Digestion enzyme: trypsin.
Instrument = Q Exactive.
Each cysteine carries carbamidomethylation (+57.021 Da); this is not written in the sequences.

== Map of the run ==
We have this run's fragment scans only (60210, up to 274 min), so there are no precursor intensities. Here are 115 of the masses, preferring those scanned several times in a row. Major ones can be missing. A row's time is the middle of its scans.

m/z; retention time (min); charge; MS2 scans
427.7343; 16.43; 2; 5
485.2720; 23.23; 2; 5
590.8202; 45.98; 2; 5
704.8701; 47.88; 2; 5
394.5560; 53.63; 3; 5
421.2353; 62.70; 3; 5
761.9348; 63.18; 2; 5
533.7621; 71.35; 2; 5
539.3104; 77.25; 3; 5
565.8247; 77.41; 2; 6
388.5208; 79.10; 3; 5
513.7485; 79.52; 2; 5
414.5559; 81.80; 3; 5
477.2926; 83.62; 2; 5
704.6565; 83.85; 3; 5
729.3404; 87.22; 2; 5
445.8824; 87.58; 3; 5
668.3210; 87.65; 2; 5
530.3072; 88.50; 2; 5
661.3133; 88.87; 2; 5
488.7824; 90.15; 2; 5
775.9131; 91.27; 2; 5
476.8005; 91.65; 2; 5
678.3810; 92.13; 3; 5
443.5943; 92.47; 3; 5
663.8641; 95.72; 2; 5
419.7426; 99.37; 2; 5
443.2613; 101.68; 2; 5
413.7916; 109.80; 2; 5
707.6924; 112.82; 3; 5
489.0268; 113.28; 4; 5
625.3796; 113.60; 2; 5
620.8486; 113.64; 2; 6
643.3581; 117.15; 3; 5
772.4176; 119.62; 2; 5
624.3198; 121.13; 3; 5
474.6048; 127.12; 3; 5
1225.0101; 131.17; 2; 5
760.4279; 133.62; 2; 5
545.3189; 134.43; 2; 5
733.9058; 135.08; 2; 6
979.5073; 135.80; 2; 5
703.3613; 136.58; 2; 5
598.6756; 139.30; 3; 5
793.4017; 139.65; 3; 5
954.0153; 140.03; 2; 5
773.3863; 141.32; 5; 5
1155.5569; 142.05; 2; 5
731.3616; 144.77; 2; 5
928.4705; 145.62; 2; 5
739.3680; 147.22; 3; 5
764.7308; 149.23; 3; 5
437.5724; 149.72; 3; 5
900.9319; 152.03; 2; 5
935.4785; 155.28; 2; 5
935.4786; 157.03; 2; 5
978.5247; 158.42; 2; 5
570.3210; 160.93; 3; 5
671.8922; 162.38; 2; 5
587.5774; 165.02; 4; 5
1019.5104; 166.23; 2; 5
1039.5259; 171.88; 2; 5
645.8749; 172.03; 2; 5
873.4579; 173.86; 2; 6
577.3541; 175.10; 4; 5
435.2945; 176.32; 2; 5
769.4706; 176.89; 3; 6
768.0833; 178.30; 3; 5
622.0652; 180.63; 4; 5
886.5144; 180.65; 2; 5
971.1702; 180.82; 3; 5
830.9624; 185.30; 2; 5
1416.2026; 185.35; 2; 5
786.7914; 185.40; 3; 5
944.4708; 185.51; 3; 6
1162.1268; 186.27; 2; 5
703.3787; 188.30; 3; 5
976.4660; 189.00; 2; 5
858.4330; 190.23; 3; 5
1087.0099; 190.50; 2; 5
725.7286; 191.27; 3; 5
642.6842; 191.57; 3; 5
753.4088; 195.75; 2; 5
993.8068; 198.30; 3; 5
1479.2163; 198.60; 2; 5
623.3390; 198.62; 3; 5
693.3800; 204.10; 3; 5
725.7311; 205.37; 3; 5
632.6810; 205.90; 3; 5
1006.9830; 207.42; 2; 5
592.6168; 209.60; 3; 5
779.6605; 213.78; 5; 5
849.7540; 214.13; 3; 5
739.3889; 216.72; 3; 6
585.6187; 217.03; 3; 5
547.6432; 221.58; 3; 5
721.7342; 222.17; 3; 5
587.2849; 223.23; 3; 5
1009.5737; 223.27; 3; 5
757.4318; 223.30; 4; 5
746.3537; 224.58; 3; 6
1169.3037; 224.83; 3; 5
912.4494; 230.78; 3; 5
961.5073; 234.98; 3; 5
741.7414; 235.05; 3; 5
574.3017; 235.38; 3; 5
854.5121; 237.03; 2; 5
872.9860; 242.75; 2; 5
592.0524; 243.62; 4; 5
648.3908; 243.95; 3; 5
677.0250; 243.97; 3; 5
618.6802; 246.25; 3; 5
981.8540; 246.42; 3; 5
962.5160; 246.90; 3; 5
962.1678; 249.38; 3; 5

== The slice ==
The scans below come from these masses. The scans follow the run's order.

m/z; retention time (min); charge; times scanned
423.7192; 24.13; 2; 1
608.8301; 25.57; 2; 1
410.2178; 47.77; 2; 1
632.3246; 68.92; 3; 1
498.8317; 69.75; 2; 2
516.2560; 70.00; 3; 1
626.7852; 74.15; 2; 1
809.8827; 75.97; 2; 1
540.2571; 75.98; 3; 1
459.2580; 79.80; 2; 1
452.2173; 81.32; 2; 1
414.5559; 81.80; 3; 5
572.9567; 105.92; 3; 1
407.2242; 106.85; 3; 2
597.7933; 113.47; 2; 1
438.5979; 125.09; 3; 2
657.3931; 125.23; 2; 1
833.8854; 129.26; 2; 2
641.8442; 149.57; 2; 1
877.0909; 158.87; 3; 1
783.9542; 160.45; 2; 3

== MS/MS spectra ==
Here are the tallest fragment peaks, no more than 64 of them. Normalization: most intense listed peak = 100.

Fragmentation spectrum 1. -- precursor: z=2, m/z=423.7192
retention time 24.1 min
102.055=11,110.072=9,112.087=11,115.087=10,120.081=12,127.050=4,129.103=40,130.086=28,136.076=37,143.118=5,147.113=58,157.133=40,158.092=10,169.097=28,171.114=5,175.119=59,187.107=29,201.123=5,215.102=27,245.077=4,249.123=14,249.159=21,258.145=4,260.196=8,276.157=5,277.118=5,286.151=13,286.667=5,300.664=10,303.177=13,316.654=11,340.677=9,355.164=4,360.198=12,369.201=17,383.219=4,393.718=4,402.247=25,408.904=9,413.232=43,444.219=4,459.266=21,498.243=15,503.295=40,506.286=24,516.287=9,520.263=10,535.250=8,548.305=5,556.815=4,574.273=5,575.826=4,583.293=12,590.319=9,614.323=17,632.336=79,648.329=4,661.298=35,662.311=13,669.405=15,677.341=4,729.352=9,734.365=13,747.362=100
Proposed sequence: VDETVQR
Confidence: 98%
Peak labels:
| m/z | ion |
|---|---|
| 747.362 | y6 |
| 632.336 | y5 |
| 175.119 | y1 |
| 503.295 | y4 |
| 187.107 | a2 |
| 215.102 | b2 |
| 402.247 | y3 |
| 614.323 | y5-H2O |
| 286.151 | y2-NH3 |
| 303.177 | y2 |
| 102.055 | Imm-E |
| 112.087 | Imm-R-NH3 |
| 158.092 | y1-NH3 |
| 729.352 | y6-H2O |

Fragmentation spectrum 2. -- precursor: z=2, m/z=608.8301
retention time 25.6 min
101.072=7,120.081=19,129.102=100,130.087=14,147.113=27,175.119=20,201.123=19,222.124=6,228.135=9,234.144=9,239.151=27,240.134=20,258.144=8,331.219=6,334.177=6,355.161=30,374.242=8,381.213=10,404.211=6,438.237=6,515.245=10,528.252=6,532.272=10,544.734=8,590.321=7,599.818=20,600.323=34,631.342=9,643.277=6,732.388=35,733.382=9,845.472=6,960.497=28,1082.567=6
Proposed sequence: unknown

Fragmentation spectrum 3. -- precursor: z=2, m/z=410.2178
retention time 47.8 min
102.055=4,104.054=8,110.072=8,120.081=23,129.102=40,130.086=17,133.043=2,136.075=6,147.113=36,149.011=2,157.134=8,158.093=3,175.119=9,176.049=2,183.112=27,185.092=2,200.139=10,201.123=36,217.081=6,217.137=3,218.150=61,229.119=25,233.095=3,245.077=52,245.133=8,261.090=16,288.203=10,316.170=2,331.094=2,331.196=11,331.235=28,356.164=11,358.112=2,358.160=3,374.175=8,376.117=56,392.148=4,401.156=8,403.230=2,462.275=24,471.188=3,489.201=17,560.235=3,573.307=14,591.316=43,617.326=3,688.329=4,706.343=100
Proposed sequence: LDEMLAK
Confidence: 99%
Peak labels:
| m/z | ion |
|---|---|
| 706.343 | y6 |
| 218.150 | y2 |
| 376.117 | internal DEM |
| 245.077 | internal DE |
| 591.316 | y5 |
| 129.102 | y1-H2O |
| 147.113 | y1 |
| 201.123 | a2 |
| 331.235 | y3 |
| 229.119 | b2 |
| 462.275 | y4 |
| 130.086 | y1-NH3 |
| 489.201 | b4 |
| 261.090 | internal EM |
| 573.307 | y5-H2O |
| 356.164 | internal EML-H2O |
| 200.139 | y2-H2O |
| 374.175 | internal EML |
| 245.133 | internal ML |
| 104.054 | Imm-M |
| 217.081 | internal DE-CO |
| 688.329 | y6-H2O |
| 102.055 | Imm-E |
| 358.160 | b3 |
| 217.137 | internal ML-CO |
| 233.095 | internal EM-CO |
| 471.188 | b4-H2O |
| 316.170 | internal MLA |

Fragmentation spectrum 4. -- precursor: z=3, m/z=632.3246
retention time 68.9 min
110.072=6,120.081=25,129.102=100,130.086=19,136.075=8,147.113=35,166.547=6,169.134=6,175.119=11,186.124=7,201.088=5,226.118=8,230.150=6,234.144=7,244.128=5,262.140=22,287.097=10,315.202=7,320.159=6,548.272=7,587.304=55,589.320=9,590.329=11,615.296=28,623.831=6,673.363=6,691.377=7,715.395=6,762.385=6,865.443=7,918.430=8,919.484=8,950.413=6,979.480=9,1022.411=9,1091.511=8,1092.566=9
Proposed sequence: KGSVSFVIDCSKPVEDK
Confidence: 90%
Peak labels:
| m/z | ion |
|---|---|
| 129.102 | y1-H2O |
| 587.304 | y5 |
| 147.113 | y1 |
| 120.081 | Imm-F |
| 262.140 | y2 |
| 130.086 | y1-NH3 |
| 186.124 | b2 |
| 715.395 | y6 |
| 244.128 | y2-H2O |

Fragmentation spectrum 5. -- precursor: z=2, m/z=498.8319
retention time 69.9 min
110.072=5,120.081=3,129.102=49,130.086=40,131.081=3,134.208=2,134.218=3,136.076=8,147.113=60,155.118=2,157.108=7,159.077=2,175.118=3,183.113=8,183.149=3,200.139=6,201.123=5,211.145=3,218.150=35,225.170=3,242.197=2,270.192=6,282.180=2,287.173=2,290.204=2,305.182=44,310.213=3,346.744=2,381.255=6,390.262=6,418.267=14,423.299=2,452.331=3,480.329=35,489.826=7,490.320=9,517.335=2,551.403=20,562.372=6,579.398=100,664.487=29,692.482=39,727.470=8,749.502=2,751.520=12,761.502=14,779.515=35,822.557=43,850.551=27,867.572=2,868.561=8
Proposed sequence: LPRLVLGTK
Confidence: 65%
Peak labels:
| m/z | ion |
|---|---|
| 579.398 | b5 |
| 147.113 | y1 |
| 129.102 | y1-H2O |
| 305.182 | y3 |
| 822.557 | a8 |
| 130.086 | y1-NH3 |
| 692.482 | b6 |
| 480.329 | b4 |
| 664.487 | a6 |
| 850.551 | b8 |
| 551.403 | a5 |
| 418.267 | y4 |
| 490.320 | parent-NH3^2 |
| 489.826 | parent-H2O^2 |
| 270.192 | internal RL |
| 562.372 | b5-NH3 |
| 201.123 | y4-NH3^2 |
| 131.081 | internal GT-CO |
| 183.149 | a2 |
| 452.331 | a4 |
| 211.145 | b2 |
| 287.173 | y3-H2O |
| 290.204 | b5^2 |
| 749.502 | b7 |
| 517.335 | y5 |
| 242.197 | internal RL-CO |
| 159.077 | internal GT |
| 346.744 | b6^2 |

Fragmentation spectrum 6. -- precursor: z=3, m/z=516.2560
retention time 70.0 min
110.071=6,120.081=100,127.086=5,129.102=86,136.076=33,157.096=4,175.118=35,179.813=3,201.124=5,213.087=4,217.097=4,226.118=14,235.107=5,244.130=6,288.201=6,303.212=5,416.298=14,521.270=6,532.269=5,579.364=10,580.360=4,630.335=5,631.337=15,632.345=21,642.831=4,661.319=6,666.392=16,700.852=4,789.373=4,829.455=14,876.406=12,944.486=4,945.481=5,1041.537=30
Proposed sequence: FDDKPDYSYLKR
Confidence: 99%
Peak labels:
| m/z | ion |
|---|---|
| 120.081 | Imm-F |
| 175.118 | y1 |
| 136.076 | Imm-Y |
| 1041.537 | y8 |
| 666.392 | y5 |
| 829.455 | y6 |
| 416.298 | y3 |
| 579.364 | y4 |
| 244.130 | internal DK |
| 521.270 | y8^2 |
| 235.107 | a2 |
| 303.212 | y2 |
| 213.087 | internal PD |
| 944.486 | y7 |
| 642.831 | y10^2 |

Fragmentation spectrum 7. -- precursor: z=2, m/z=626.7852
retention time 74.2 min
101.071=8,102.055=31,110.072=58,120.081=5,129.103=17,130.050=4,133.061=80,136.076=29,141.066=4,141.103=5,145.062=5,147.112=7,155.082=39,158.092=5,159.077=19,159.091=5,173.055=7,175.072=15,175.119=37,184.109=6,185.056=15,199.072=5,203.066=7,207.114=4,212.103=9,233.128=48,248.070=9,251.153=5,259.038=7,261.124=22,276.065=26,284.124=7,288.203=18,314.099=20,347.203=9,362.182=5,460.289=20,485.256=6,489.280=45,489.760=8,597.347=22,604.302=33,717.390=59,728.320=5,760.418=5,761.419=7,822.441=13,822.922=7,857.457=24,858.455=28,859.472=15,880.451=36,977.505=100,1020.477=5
Proposed sequence: DCPYLDTVNR
Confidence: 99%
Peak labels:
| m/z | ion |
|---|---|
| 977.505 | y8 |
| 717.390 | y6 |
| 489.280 | y4 |
| 175.119 | y1 |
| 880.451 | y7 |
| 604.302 | y5 |
| 136.076 | Imm-Y |
| 276.065 | b2 |
| 248.070 | a2 |
| 158.092 | y1-NH3 |

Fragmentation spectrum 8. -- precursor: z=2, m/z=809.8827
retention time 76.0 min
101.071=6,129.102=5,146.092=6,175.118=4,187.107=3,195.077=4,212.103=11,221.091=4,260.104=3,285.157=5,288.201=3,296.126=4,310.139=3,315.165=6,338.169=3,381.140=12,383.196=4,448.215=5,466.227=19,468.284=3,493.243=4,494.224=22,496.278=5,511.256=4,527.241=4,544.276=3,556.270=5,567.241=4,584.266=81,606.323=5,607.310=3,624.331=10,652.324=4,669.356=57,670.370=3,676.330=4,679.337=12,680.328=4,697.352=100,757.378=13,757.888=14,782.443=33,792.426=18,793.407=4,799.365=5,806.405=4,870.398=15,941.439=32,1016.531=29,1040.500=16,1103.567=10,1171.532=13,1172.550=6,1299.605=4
Proposed sequence: YGVQMVAANMQGHGR
Confidence: 90%
Peak labels:
| m/z | ion |
|---|---|
| 941.439 | y9 |
| 1040.500 | y10 |
| 870.398 | y8 |
| 1171.532 | y11 |
| 101.071 | Imm-Q |
| 448.215 | b4 |
| 799.365 | y7 |
| 175.118 | y1 |
| 1299.605 | y12 |
| 221.091 | b2 |

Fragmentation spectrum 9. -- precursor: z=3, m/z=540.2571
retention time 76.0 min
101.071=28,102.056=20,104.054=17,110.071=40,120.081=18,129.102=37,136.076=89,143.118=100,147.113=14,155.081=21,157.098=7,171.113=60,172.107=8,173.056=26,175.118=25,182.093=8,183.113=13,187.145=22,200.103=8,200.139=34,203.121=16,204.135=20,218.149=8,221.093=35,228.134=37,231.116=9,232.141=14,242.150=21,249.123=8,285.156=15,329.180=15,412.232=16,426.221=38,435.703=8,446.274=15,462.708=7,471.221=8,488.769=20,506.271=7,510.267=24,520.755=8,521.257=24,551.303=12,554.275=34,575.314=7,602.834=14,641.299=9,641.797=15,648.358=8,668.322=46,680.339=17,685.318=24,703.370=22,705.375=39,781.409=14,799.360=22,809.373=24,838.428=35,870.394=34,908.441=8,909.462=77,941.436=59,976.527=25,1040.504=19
Same neutral mass as scan 8, in a different charge state and at about the same time. Shared peaks include scan 8's b2, y1, y7, y8, y9 and y10.
Proposed sequence: YGVQMVAANMQGHGR
Confidence: 99%
Peak labels:
| m/z | ion |
|---|---|
| 136.076 | Imm-Y |
| 941.436 | y9 |
| 110.071 | Imm-H |
| 426.221 | y4 |
| 221.093 | b2 |
| 554.275 | y5 |
| 870.394 | y8 |
| 101.071 | Imm-Q |
| 175.118 | y1 |
| 685.318 | y6 |
| 799.360 | y7 |
| 242.150 | internal VAA |
| 1040.504 | y10 |
| 104.054 | Imm-M |
| 641.797 | y12-NH3^2 |
| 285.156 | internal GVQ |
| 232.141 | y2 |
| 471.221 | y9^2 |
| 435.703 | y8^2 |
| 520.755 | y10^2 |
| 462.708 | y9-NH3^2 |
Likely co-fragmented peptide: QATINIGTIGHVAHGK (3+, m/z 539.63): y1 147.113, b2 200.103, y2 204.135, y4 412.232, y6 648.358, y7 705.375, y10 976.527

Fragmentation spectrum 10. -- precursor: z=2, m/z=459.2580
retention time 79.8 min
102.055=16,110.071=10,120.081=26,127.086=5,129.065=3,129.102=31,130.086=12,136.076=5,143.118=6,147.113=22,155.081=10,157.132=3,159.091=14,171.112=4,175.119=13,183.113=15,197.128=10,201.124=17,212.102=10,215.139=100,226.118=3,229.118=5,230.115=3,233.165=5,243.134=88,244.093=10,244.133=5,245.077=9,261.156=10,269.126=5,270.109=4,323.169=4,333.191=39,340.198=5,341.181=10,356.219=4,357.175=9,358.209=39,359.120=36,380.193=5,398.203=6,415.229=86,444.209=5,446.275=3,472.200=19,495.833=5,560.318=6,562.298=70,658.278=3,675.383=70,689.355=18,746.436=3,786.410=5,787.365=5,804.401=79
Proposed sequence: LEIFGPNK
Confidence: 99%
Peak labels:
| m/z | ion |
|---|---|
| 215.139 | a2 |
| 243.134 | b2 |
| 415.229 | y4 |
| 562.298 | y5 |
| 675.383 | y6 |
| 358.209 | y3 |
| 129.102 | y1-H2O |
| 120.081 | Imm-F |
| 147.113 | y1 |
| 102.055 | Imm-E |
| 130.086 | y1-NH3 |
| 212.102 | internal PN |
| 261.156 | y2 |
| 341.181 | y3-NH3 |
| 155.081 | internal GP |
| 398.203 | y4-NH3 |
| 269.126 | internal GPN |
| 340.198 | y3-H2O |
| 786.410 | y7-H2O |
| 244.133 | y2-NH3 |
| 127.086 | internal GP-CO |
| 356.219 | b3 |

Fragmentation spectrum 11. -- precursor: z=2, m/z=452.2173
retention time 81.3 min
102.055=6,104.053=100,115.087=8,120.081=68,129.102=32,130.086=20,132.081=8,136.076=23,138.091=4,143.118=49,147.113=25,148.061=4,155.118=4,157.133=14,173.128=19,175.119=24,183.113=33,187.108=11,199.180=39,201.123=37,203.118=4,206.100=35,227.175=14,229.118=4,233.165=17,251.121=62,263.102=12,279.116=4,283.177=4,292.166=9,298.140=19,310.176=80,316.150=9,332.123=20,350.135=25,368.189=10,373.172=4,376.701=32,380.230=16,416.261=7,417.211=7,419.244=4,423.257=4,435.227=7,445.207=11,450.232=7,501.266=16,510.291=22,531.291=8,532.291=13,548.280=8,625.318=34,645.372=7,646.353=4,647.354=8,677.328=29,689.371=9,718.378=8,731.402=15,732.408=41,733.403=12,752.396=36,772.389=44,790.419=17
Proposed sequence: MFDSIYK
Confidence: 98%
Peak labels:
| m/z | ion |
|---|---|
| 104.053 | Imm-M |
| 310.176 | y2 |
| 120.081 | Imm-F |
| 251.121 | a2 |
| 772.389 | y6 |
| 625.318 | y5 |
| 129.102 | y1-H2O |
| 350.135 | internal FDS |
| 147.113 | y1 |
| 136.076 | Imm-Y |
| 510.291 | y4 |
| 130.086 | y1-NH3 |
| 332.123 | internal FDS-H2O |
| 298.140 | internal DSI-H2O |
| 292.166 | y2-H2O |
| 316.150 | internal DSI |
| 423.257 | y3 |
| 279.116 | b2 |

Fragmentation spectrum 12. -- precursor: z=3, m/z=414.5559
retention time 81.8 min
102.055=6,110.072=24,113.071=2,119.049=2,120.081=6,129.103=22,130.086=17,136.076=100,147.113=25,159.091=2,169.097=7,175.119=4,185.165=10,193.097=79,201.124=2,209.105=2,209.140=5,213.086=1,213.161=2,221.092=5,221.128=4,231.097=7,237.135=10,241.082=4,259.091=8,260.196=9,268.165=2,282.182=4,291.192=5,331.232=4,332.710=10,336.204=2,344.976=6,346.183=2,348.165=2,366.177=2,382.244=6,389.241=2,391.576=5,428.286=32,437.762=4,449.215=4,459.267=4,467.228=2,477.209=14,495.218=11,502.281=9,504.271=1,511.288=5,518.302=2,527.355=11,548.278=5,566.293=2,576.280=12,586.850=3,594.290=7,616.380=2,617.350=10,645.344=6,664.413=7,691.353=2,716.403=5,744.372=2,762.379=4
Proposed sequence: GYEEVHVPALK
Confidence: 99%
Peak labels:
| m/z | ion |
|---|---|
| 136.076 | Imm-Y |
| 193.097 | a2 |
| 428.286 | y4 |
| 147.113 | y1 |
| 110.072 | Imm-H |
| 129.103 | y1-H2O |
| 130.086 | y1-NH3 |
| 495.218 | internal EEVH |
| 527.355 | y5 |
| 332.710 | y6^2 |
| 237.135 | internal VH |
| 502.281 | y9-H2O^2 |
| 260.196 | y2 |
| 259.091 | internal EE |
| 169.097 | internal PA |
| 231.097 | internal EE-CO |
| 664.413 | y6 |
| 382.244 | y7^2 |
| 102.055 | Imm-E |
| 221.092 | b2 |
| 548.278 | b10^2 |
| 209.140 | internal VH-CO |
| 511.288 | y9^2 |
| 241.082 | internal EE-H2O |
| 282.182 | internal PAL |
| 437.762 | y8-H2O^2 |
| 331.232 | y3 |
| 336.204 | internal VHV |
| 366.177 | internal EVH |
| 348.165 | internal EVH-H2O |
| 268.165 | internal VPA |

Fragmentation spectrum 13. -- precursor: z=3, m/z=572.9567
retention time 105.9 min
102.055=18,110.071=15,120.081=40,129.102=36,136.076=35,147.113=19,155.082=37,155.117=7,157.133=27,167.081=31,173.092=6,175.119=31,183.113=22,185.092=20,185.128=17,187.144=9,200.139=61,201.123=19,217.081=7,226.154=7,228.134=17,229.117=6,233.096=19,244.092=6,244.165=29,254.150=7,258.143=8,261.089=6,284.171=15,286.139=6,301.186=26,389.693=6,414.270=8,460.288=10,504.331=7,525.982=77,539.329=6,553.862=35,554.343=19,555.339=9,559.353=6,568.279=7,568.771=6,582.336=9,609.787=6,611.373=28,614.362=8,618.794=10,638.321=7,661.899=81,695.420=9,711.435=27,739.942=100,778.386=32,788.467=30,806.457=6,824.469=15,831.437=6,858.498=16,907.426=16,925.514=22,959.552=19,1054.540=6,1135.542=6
Proposed sequence: NLSSFNETELANLHK
Confidence: 99%
Peak labels:
| m/z | ion |
|---|---|
| 200.139 | a2 |
| 120.081 | Imm-F |
| 129.102 | y1-H2O |
| 925.514 | y8 |
| 147.113 | y1 |
| 102.055 | Imm-E |
| 228.134 | b2 |
| 284.171 | y2 |
| 110.071 | Imm-H |
| 824.469 | y7 |
| 695.420 | y6 |
| 582.336 | y5 |
| 806.457 | y7-H2O |
| 1054.540 | y9 |
| 1135.542 | b10 |

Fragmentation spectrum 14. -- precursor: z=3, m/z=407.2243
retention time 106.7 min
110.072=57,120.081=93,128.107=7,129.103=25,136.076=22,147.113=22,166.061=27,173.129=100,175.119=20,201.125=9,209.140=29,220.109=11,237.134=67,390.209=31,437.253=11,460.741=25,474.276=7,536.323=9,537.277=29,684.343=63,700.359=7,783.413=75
Proposed sequence: SLVHVFFSQR
Confidence: 99%
Peak labels:
| m/z | ion |
|---|---|
| 173.129 | a2 |
| 120.081 | Imm-F |
| 783.413 | y6 |
| 237.134 | internal VH |
| 684.343 | y5 |
| 110.072 | Imm-H |
| 390.209 | y3 |
| 209.140 | internal VH-CO |
| 537.277 | y4 |
| 460.741 | y7^2 |
| 175.119 | y1 |
| 437.253 | b4 |
| 536.323 | b5 |
| 201.125 | b2 |

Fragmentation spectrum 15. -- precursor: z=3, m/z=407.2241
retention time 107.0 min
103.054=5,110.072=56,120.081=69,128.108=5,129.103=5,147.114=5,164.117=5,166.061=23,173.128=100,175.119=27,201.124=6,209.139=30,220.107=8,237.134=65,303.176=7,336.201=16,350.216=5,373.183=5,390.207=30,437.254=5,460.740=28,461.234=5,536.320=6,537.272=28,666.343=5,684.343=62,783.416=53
Same precursor as scan 14 and at about the same time. Shared peaks include that scan's b4, b5, y1, y3, y4, y5, y6 and y7^2.
Proposed sequence: SLVHVFFSQR
Confidence: 99%
Peak labels:
| m/z | ion |
|---|---|
| 173.128 | a2 |
| 120.081 | Imm-F |
| 237.134 | internal VH |
| 684.343 | y5 |
| 110.072 | Imm-H |
| 783.416 | y6 |
| 390.207 | y3 |
| 209.139 | internal VH-CO |
| 537.272 | y4 |
| 460.740 | y7^2 |
| 175.119 | y1 |
| 336.201 | internal VHV |
| 303.176 | y2 |
| 201.124 | b2 |
| 536.320 | b5 |
| 373.183 | y3-NH3 |
| 666.343 | y5-H2O |
| 350.216 | internal LVH |
| 437.254 | b4 |

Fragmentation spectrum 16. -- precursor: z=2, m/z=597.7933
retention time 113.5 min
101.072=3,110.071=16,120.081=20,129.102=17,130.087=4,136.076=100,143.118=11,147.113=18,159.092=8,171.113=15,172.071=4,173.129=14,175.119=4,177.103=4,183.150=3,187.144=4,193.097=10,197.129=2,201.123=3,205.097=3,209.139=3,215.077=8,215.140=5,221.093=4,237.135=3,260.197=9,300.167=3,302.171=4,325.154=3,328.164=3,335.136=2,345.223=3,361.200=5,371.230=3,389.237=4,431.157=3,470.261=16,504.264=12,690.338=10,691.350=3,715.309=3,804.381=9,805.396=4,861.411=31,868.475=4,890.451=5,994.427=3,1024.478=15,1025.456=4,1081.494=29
Proposed sequence: LGYGNWDELK
Confidence: 99%
Peak labels:
| m/z | ion |
|---|---|
| 136.076 | Imm-Y |
| 861.411 | y7 |
| 1081.494 | y9 |
| 147.113 | y1 |
| 129.102 | y1-H2O |
| 171.113 | b2 |
| 1024.478 | y8 |
| 504.264 | y4 |
| 143.118 | a2 |
| 690.338 | y5 |
| 193.097 | internal GY-CO |
| 260.197 | y2 |
| 804.381 | y6 |
| 159.092 | Imm-W |
| 221.093 | internal GY |
| 130.087 | y1-NH3 |
| 389.237 | y3 |
| 172.071 | internal GN |
| 431.157 | internal WDE |
| 371.230 | y3-H2O |
| 335.136 | internal YGN |

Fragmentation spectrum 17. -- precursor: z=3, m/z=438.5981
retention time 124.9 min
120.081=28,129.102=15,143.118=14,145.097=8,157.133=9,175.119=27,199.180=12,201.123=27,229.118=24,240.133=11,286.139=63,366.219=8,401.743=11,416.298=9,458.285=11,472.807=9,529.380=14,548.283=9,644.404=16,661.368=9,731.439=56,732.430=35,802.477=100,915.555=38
Proposed sequence: LGDLLASDILKR
Confidence: 99%
Peak labels:
| m/z | ion |
|---|---|
| 802.477 | y7 |
| 286.139 | b3 |
| 731.439 | y6 |
| 915.555 | y8 |
| 201.123 | internal DL-CO |
| 175.119 | y1 |
| 229.118 | internal DL |
| 644.404 | y5 |
| 143.118 | a2 |
| 529.380 | y4 |
| 458.285 | y8^2 |
| 401.743 | y7^2 |
| 416.298 | y3 |
| 366.219 | y6^2 |

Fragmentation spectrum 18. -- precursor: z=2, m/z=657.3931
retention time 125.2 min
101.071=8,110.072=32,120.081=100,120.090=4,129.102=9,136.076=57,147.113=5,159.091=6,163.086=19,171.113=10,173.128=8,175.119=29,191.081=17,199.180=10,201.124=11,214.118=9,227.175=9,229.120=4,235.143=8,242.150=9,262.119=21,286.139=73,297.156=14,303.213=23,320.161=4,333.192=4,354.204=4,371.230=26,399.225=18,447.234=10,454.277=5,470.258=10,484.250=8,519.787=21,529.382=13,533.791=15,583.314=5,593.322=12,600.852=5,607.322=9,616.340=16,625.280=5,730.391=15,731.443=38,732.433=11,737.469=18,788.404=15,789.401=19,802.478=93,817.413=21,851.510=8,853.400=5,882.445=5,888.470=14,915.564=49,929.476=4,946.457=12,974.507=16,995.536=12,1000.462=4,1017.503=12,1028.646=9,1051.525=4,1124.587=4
Same neutral mass as scan 17, at another charge and at about the same time. Shared peaks include that scan's b3, y1, y4, y6, y7 and y8.
Proposed sequence: LGDLLASDILKR
Confidence: 99%
Peak labels:
| m/z | ion |
|---|---|
| 802.478 | y7 |
| 286.139 | b3 |
| 915.564 | y8 |
| 731.443 | y6 |
| 175.119 | y1 |
| 371.230 | a4 |
| 303.213 | y2 |
| 399.225 | b4 |
| 529.382 | y4 |
| 171.113 | b2 |
| 1028.646 | y9 |
| 600.852 | y11^2 |
Likely co-fragmented peptide: AGIQEVHFLPFNPTDKR (3+, m/z 657.01): b3 242.150, y5 616.340, b8 882.445, y8 974.507, b9 995.536

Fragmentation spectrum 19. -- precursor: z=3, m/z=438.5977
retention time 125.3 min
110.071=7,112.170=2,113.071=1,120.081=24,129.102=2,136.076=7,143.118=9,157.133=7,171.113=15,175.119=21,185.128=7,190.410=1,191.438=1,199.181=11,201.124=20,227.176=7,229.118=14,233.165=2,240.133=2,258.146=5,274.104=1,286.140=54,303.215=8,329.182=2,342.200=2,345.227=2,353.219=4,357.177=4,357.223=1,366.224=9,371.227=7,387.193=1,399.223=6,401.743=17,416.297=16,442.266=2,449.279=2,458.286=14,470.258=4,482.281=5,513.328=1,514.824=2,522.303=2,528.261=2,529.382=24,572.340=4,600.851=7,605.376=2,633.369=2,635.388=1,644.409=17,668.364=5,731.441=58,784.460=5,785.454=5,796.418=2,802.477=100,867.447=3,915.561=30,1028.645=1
The same neutral mass as scan 18, in a different charge state and at about the same time. The peaks in common include scan 18's y1, y2, y4, y6, y7, y8, y9 and y11^2.
Proposed sequence: LGDLLASDILKR
Confidence: 99%
Peak labels:
| m/z | ion |
|---|---|
| 802.477 | y7 |
| 731.441 | y6 |
| 286.140 | b3 |
| 915.561 | y8 |
| 529.382 | y4 |
| 175.119 | y1 |
| 201.124 | internal DL-CO |
| 644.409 | y5 |
| 401.743 | y7^2 |
| 416.297 | y3 |
| 171.113 | b2 |
| 458.286 | y8^2 |
| 229.118 | internal DL |
| 199.181 | internal LL-CO |
| 366.224 | y6^2 |
| 143.118 | a2 |
| 303.215 | y2 |
| 157.133 | internal LA-CO |
| 371.227 | a4 |
| 227.176 | internal LL |
| 600.851 | y11^2 |
| 185.128 | internal LA |
| 399.223 | b4 |
| 785.454 | y7-NH3 |
| 258.146 | a3 |
| 784.460 | y7-H2O |
| 572.340 | y10^2 |
| 514.824 | y9^2 |
| 342.200 | internal DLL |
| 449.279 | y8-H2O^2 |
| 1028.645 | y9 |
| 274.104 | internal ASD |
| 357.223 | y6-H2O^2 |

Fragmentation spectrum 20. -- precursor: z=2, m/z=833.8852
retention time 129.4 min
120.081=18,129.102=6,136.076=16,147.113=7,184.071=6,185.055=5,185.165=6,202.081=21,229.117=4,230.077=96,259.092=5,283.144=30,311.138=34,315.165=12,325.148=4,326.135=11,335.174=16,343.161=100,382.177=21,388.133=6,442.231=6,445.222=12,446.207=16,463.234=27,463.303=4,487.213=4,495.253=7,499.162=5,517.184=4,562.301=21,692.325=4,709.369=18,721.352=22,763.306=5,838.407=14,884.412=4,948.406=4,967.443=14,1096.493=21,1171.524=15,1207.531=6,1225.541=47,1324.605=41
Proposed sequence: NDIVEEEEFVQGMK
Confidence: 99%
Peak labels:
| m/z | ion |
|---|---|
| 343.161 | b3 |
| 230.077 | b2 |
| 1225.541 | y10 |
| 1324.605 | y11 |
| 463.234 | y4 |
| 1096.493 | y9 |
| 202.081 | a2 |
| 562.301 | y5 |
| 120.081 | Imm-F |
| 709.369 | y6 |
| 335.174 | y3 |
| 446.207 | y4-NH3 |
| 838.407 | y7 |
| 315.165 | a3 |
| 445.222 | y4-H2O |
| 326.135 | b3-NH3 |
| 147.113 | y1 |
| 129.102 | y1-H2O |
| 388.133 | internal EEE |
| 442.231 | b4 |
| 1207.531 | y10-H2O |
| 259.092 | internal EE |
| 325.148 | b3-H2O |
| 229.117 | internal DI |

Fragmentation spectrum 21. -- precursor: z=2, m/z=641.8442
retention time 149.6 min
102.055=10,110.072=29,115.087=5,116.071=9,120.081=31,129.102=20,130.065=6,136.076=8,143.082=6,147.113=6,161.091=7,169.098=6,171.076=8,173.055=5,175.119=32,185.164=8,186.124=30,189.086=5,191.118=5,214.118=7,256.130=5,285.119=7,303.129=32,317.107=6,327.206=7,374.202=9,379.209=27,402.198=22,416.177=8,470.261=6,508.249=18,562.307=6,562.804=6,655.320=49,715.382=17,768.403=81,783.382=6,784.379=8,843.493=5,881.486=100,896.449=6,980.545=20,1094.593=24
Proposed sequence: STNVLLFEGFR
Confidence: 99%
Peak labels:
| m/z | ion |
|---|---|
| 881.486 | y7 |
| 768.403 | y6 |
| 655.320 | y5 |
| 175.119 | y1 |
| 303.129 | b3 |
| 120.081 | Imm-F |
| 186.124 | internal NV-CO |
| 379.209 | y3 |
| 1094.593 | y9 |
| 402.198 | b4 |
| 980.545 | y8 |
| 508.249 | y4 |
| 102.055 | Imm-E |
| 374.202 | a4 |
| 171.076 | b2-H2O |
| 161.091 | a2 |
| 214.118 | internal NV |
| 285.119 | b3-H2O |
| 189.086 | b2 |

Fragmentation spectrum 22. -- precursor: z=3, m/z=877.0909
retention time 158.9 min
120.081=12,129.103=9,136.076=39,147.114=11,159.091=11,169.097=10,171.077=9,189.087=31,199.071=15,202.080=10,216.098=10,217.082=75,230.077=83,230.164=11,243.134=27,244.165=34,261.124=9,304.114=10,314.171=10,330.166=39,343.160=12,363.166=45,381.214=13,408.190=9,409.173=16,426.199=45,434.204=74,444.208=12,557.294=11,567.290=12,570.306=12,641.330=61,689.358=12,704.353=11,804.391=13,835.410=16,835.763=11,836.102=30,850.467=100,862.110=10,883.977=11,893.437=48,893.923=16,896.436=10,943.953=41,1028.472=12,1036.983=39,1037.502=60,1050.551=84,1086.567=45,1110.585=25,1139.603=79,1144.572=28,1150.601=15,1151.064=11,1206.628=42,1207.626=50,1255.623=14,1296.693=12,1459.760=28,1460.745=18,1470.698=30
Proposed sequence: DNLTLWTSDISEDPAEEIREAPK
Confidence: 90%
Peak labels:
| m/z | ion |
|---|---|
| 230.077 | b2 |
| 1139.603 | y10 |
| 893.437 | y16^2 |
| 426.199 | b4-H2O |
| 943.953 | y17^2 |
| 330.166 | internal ISE |
| 1036.983 | y18^2 |
| 244.165 | y2 |
| 1470.698 | y13 |
| 570.306 | y10^2 |
| 343.160 | b3 |
| 1028.472 | b9-H2O |
| 444.208 | b4 |
| 159.091 | Imm-W |
| 147.114 | y1 |
| 557.294 | b5 |
| 304.114 | internal TSD |
| 202.080 | a2 |
| 129.103 | y1-H2O |

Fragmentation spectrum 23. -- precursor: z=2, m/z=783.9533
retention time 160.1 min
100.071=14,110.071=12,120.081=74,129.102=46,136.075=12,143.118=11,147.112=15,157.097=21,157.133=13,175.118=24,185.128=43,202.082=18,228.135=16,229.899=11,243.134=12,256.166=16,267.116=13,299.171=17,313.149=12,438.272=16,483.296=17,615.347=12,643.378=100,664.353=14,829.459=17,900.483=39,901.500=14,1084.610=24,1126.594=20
Proposed sequence: ALANLALAWPNTIAK
Confidence: 99%
Peak labels:
| m/z | ion |
|---|---|
| 643.378 | y6 |
| 129.102 | y1-H2O |
| 185.128 | b2 |
| 900.483 | y8 |
| 1084.610 | y10 |
| 483.296 | b5 |
| 829.459 | y7 |
| 299.171 | internal LAN |
| 228.135 | internal NL |
| 256.166 | b3 |
| 147.112 | y1 |
| 157.133 | a2 |
| 313.149 | internal PNT |

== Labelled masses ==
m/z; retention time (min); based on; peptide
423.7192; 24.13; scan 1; VDETVQR
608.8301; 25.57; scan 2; unassigned
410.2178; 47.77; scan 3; LDEMLAK
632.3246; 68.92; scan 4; KGSVSFVIDCSKPVEDK
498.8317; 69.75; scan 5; LPRLVLGTK (uncertain)
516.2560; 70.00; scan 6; FDDKPDYSYLKR
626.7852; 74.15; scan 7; DCPYLDTVNR
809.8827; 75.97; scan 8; YGVQMVAANMQGHGR
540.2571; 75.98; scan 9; YGVQMVAANMQGHGR
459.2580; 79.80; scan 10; LEIFGPNK
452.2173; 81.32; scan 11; MFDSIYK
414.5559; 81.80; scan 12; GYEEVHVPALK
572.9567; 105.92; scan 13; NLSSFNETELANLHK
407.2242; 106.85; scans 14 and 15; SLVHVFFSQR
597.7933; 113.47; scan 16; LGYGNWDELK
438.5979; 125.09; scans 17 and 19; LGDLLASDILKR
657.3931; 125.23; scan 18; LGDLLASDILKR
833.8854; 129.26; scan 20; NDIVEEEEFVQGMK
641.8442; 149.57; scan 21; STNVLLFEGFR
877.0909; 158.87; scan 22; DNLTLWTSDISEDPAEEIREAPK
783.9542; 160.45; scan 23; ALANLALAWPNTIAK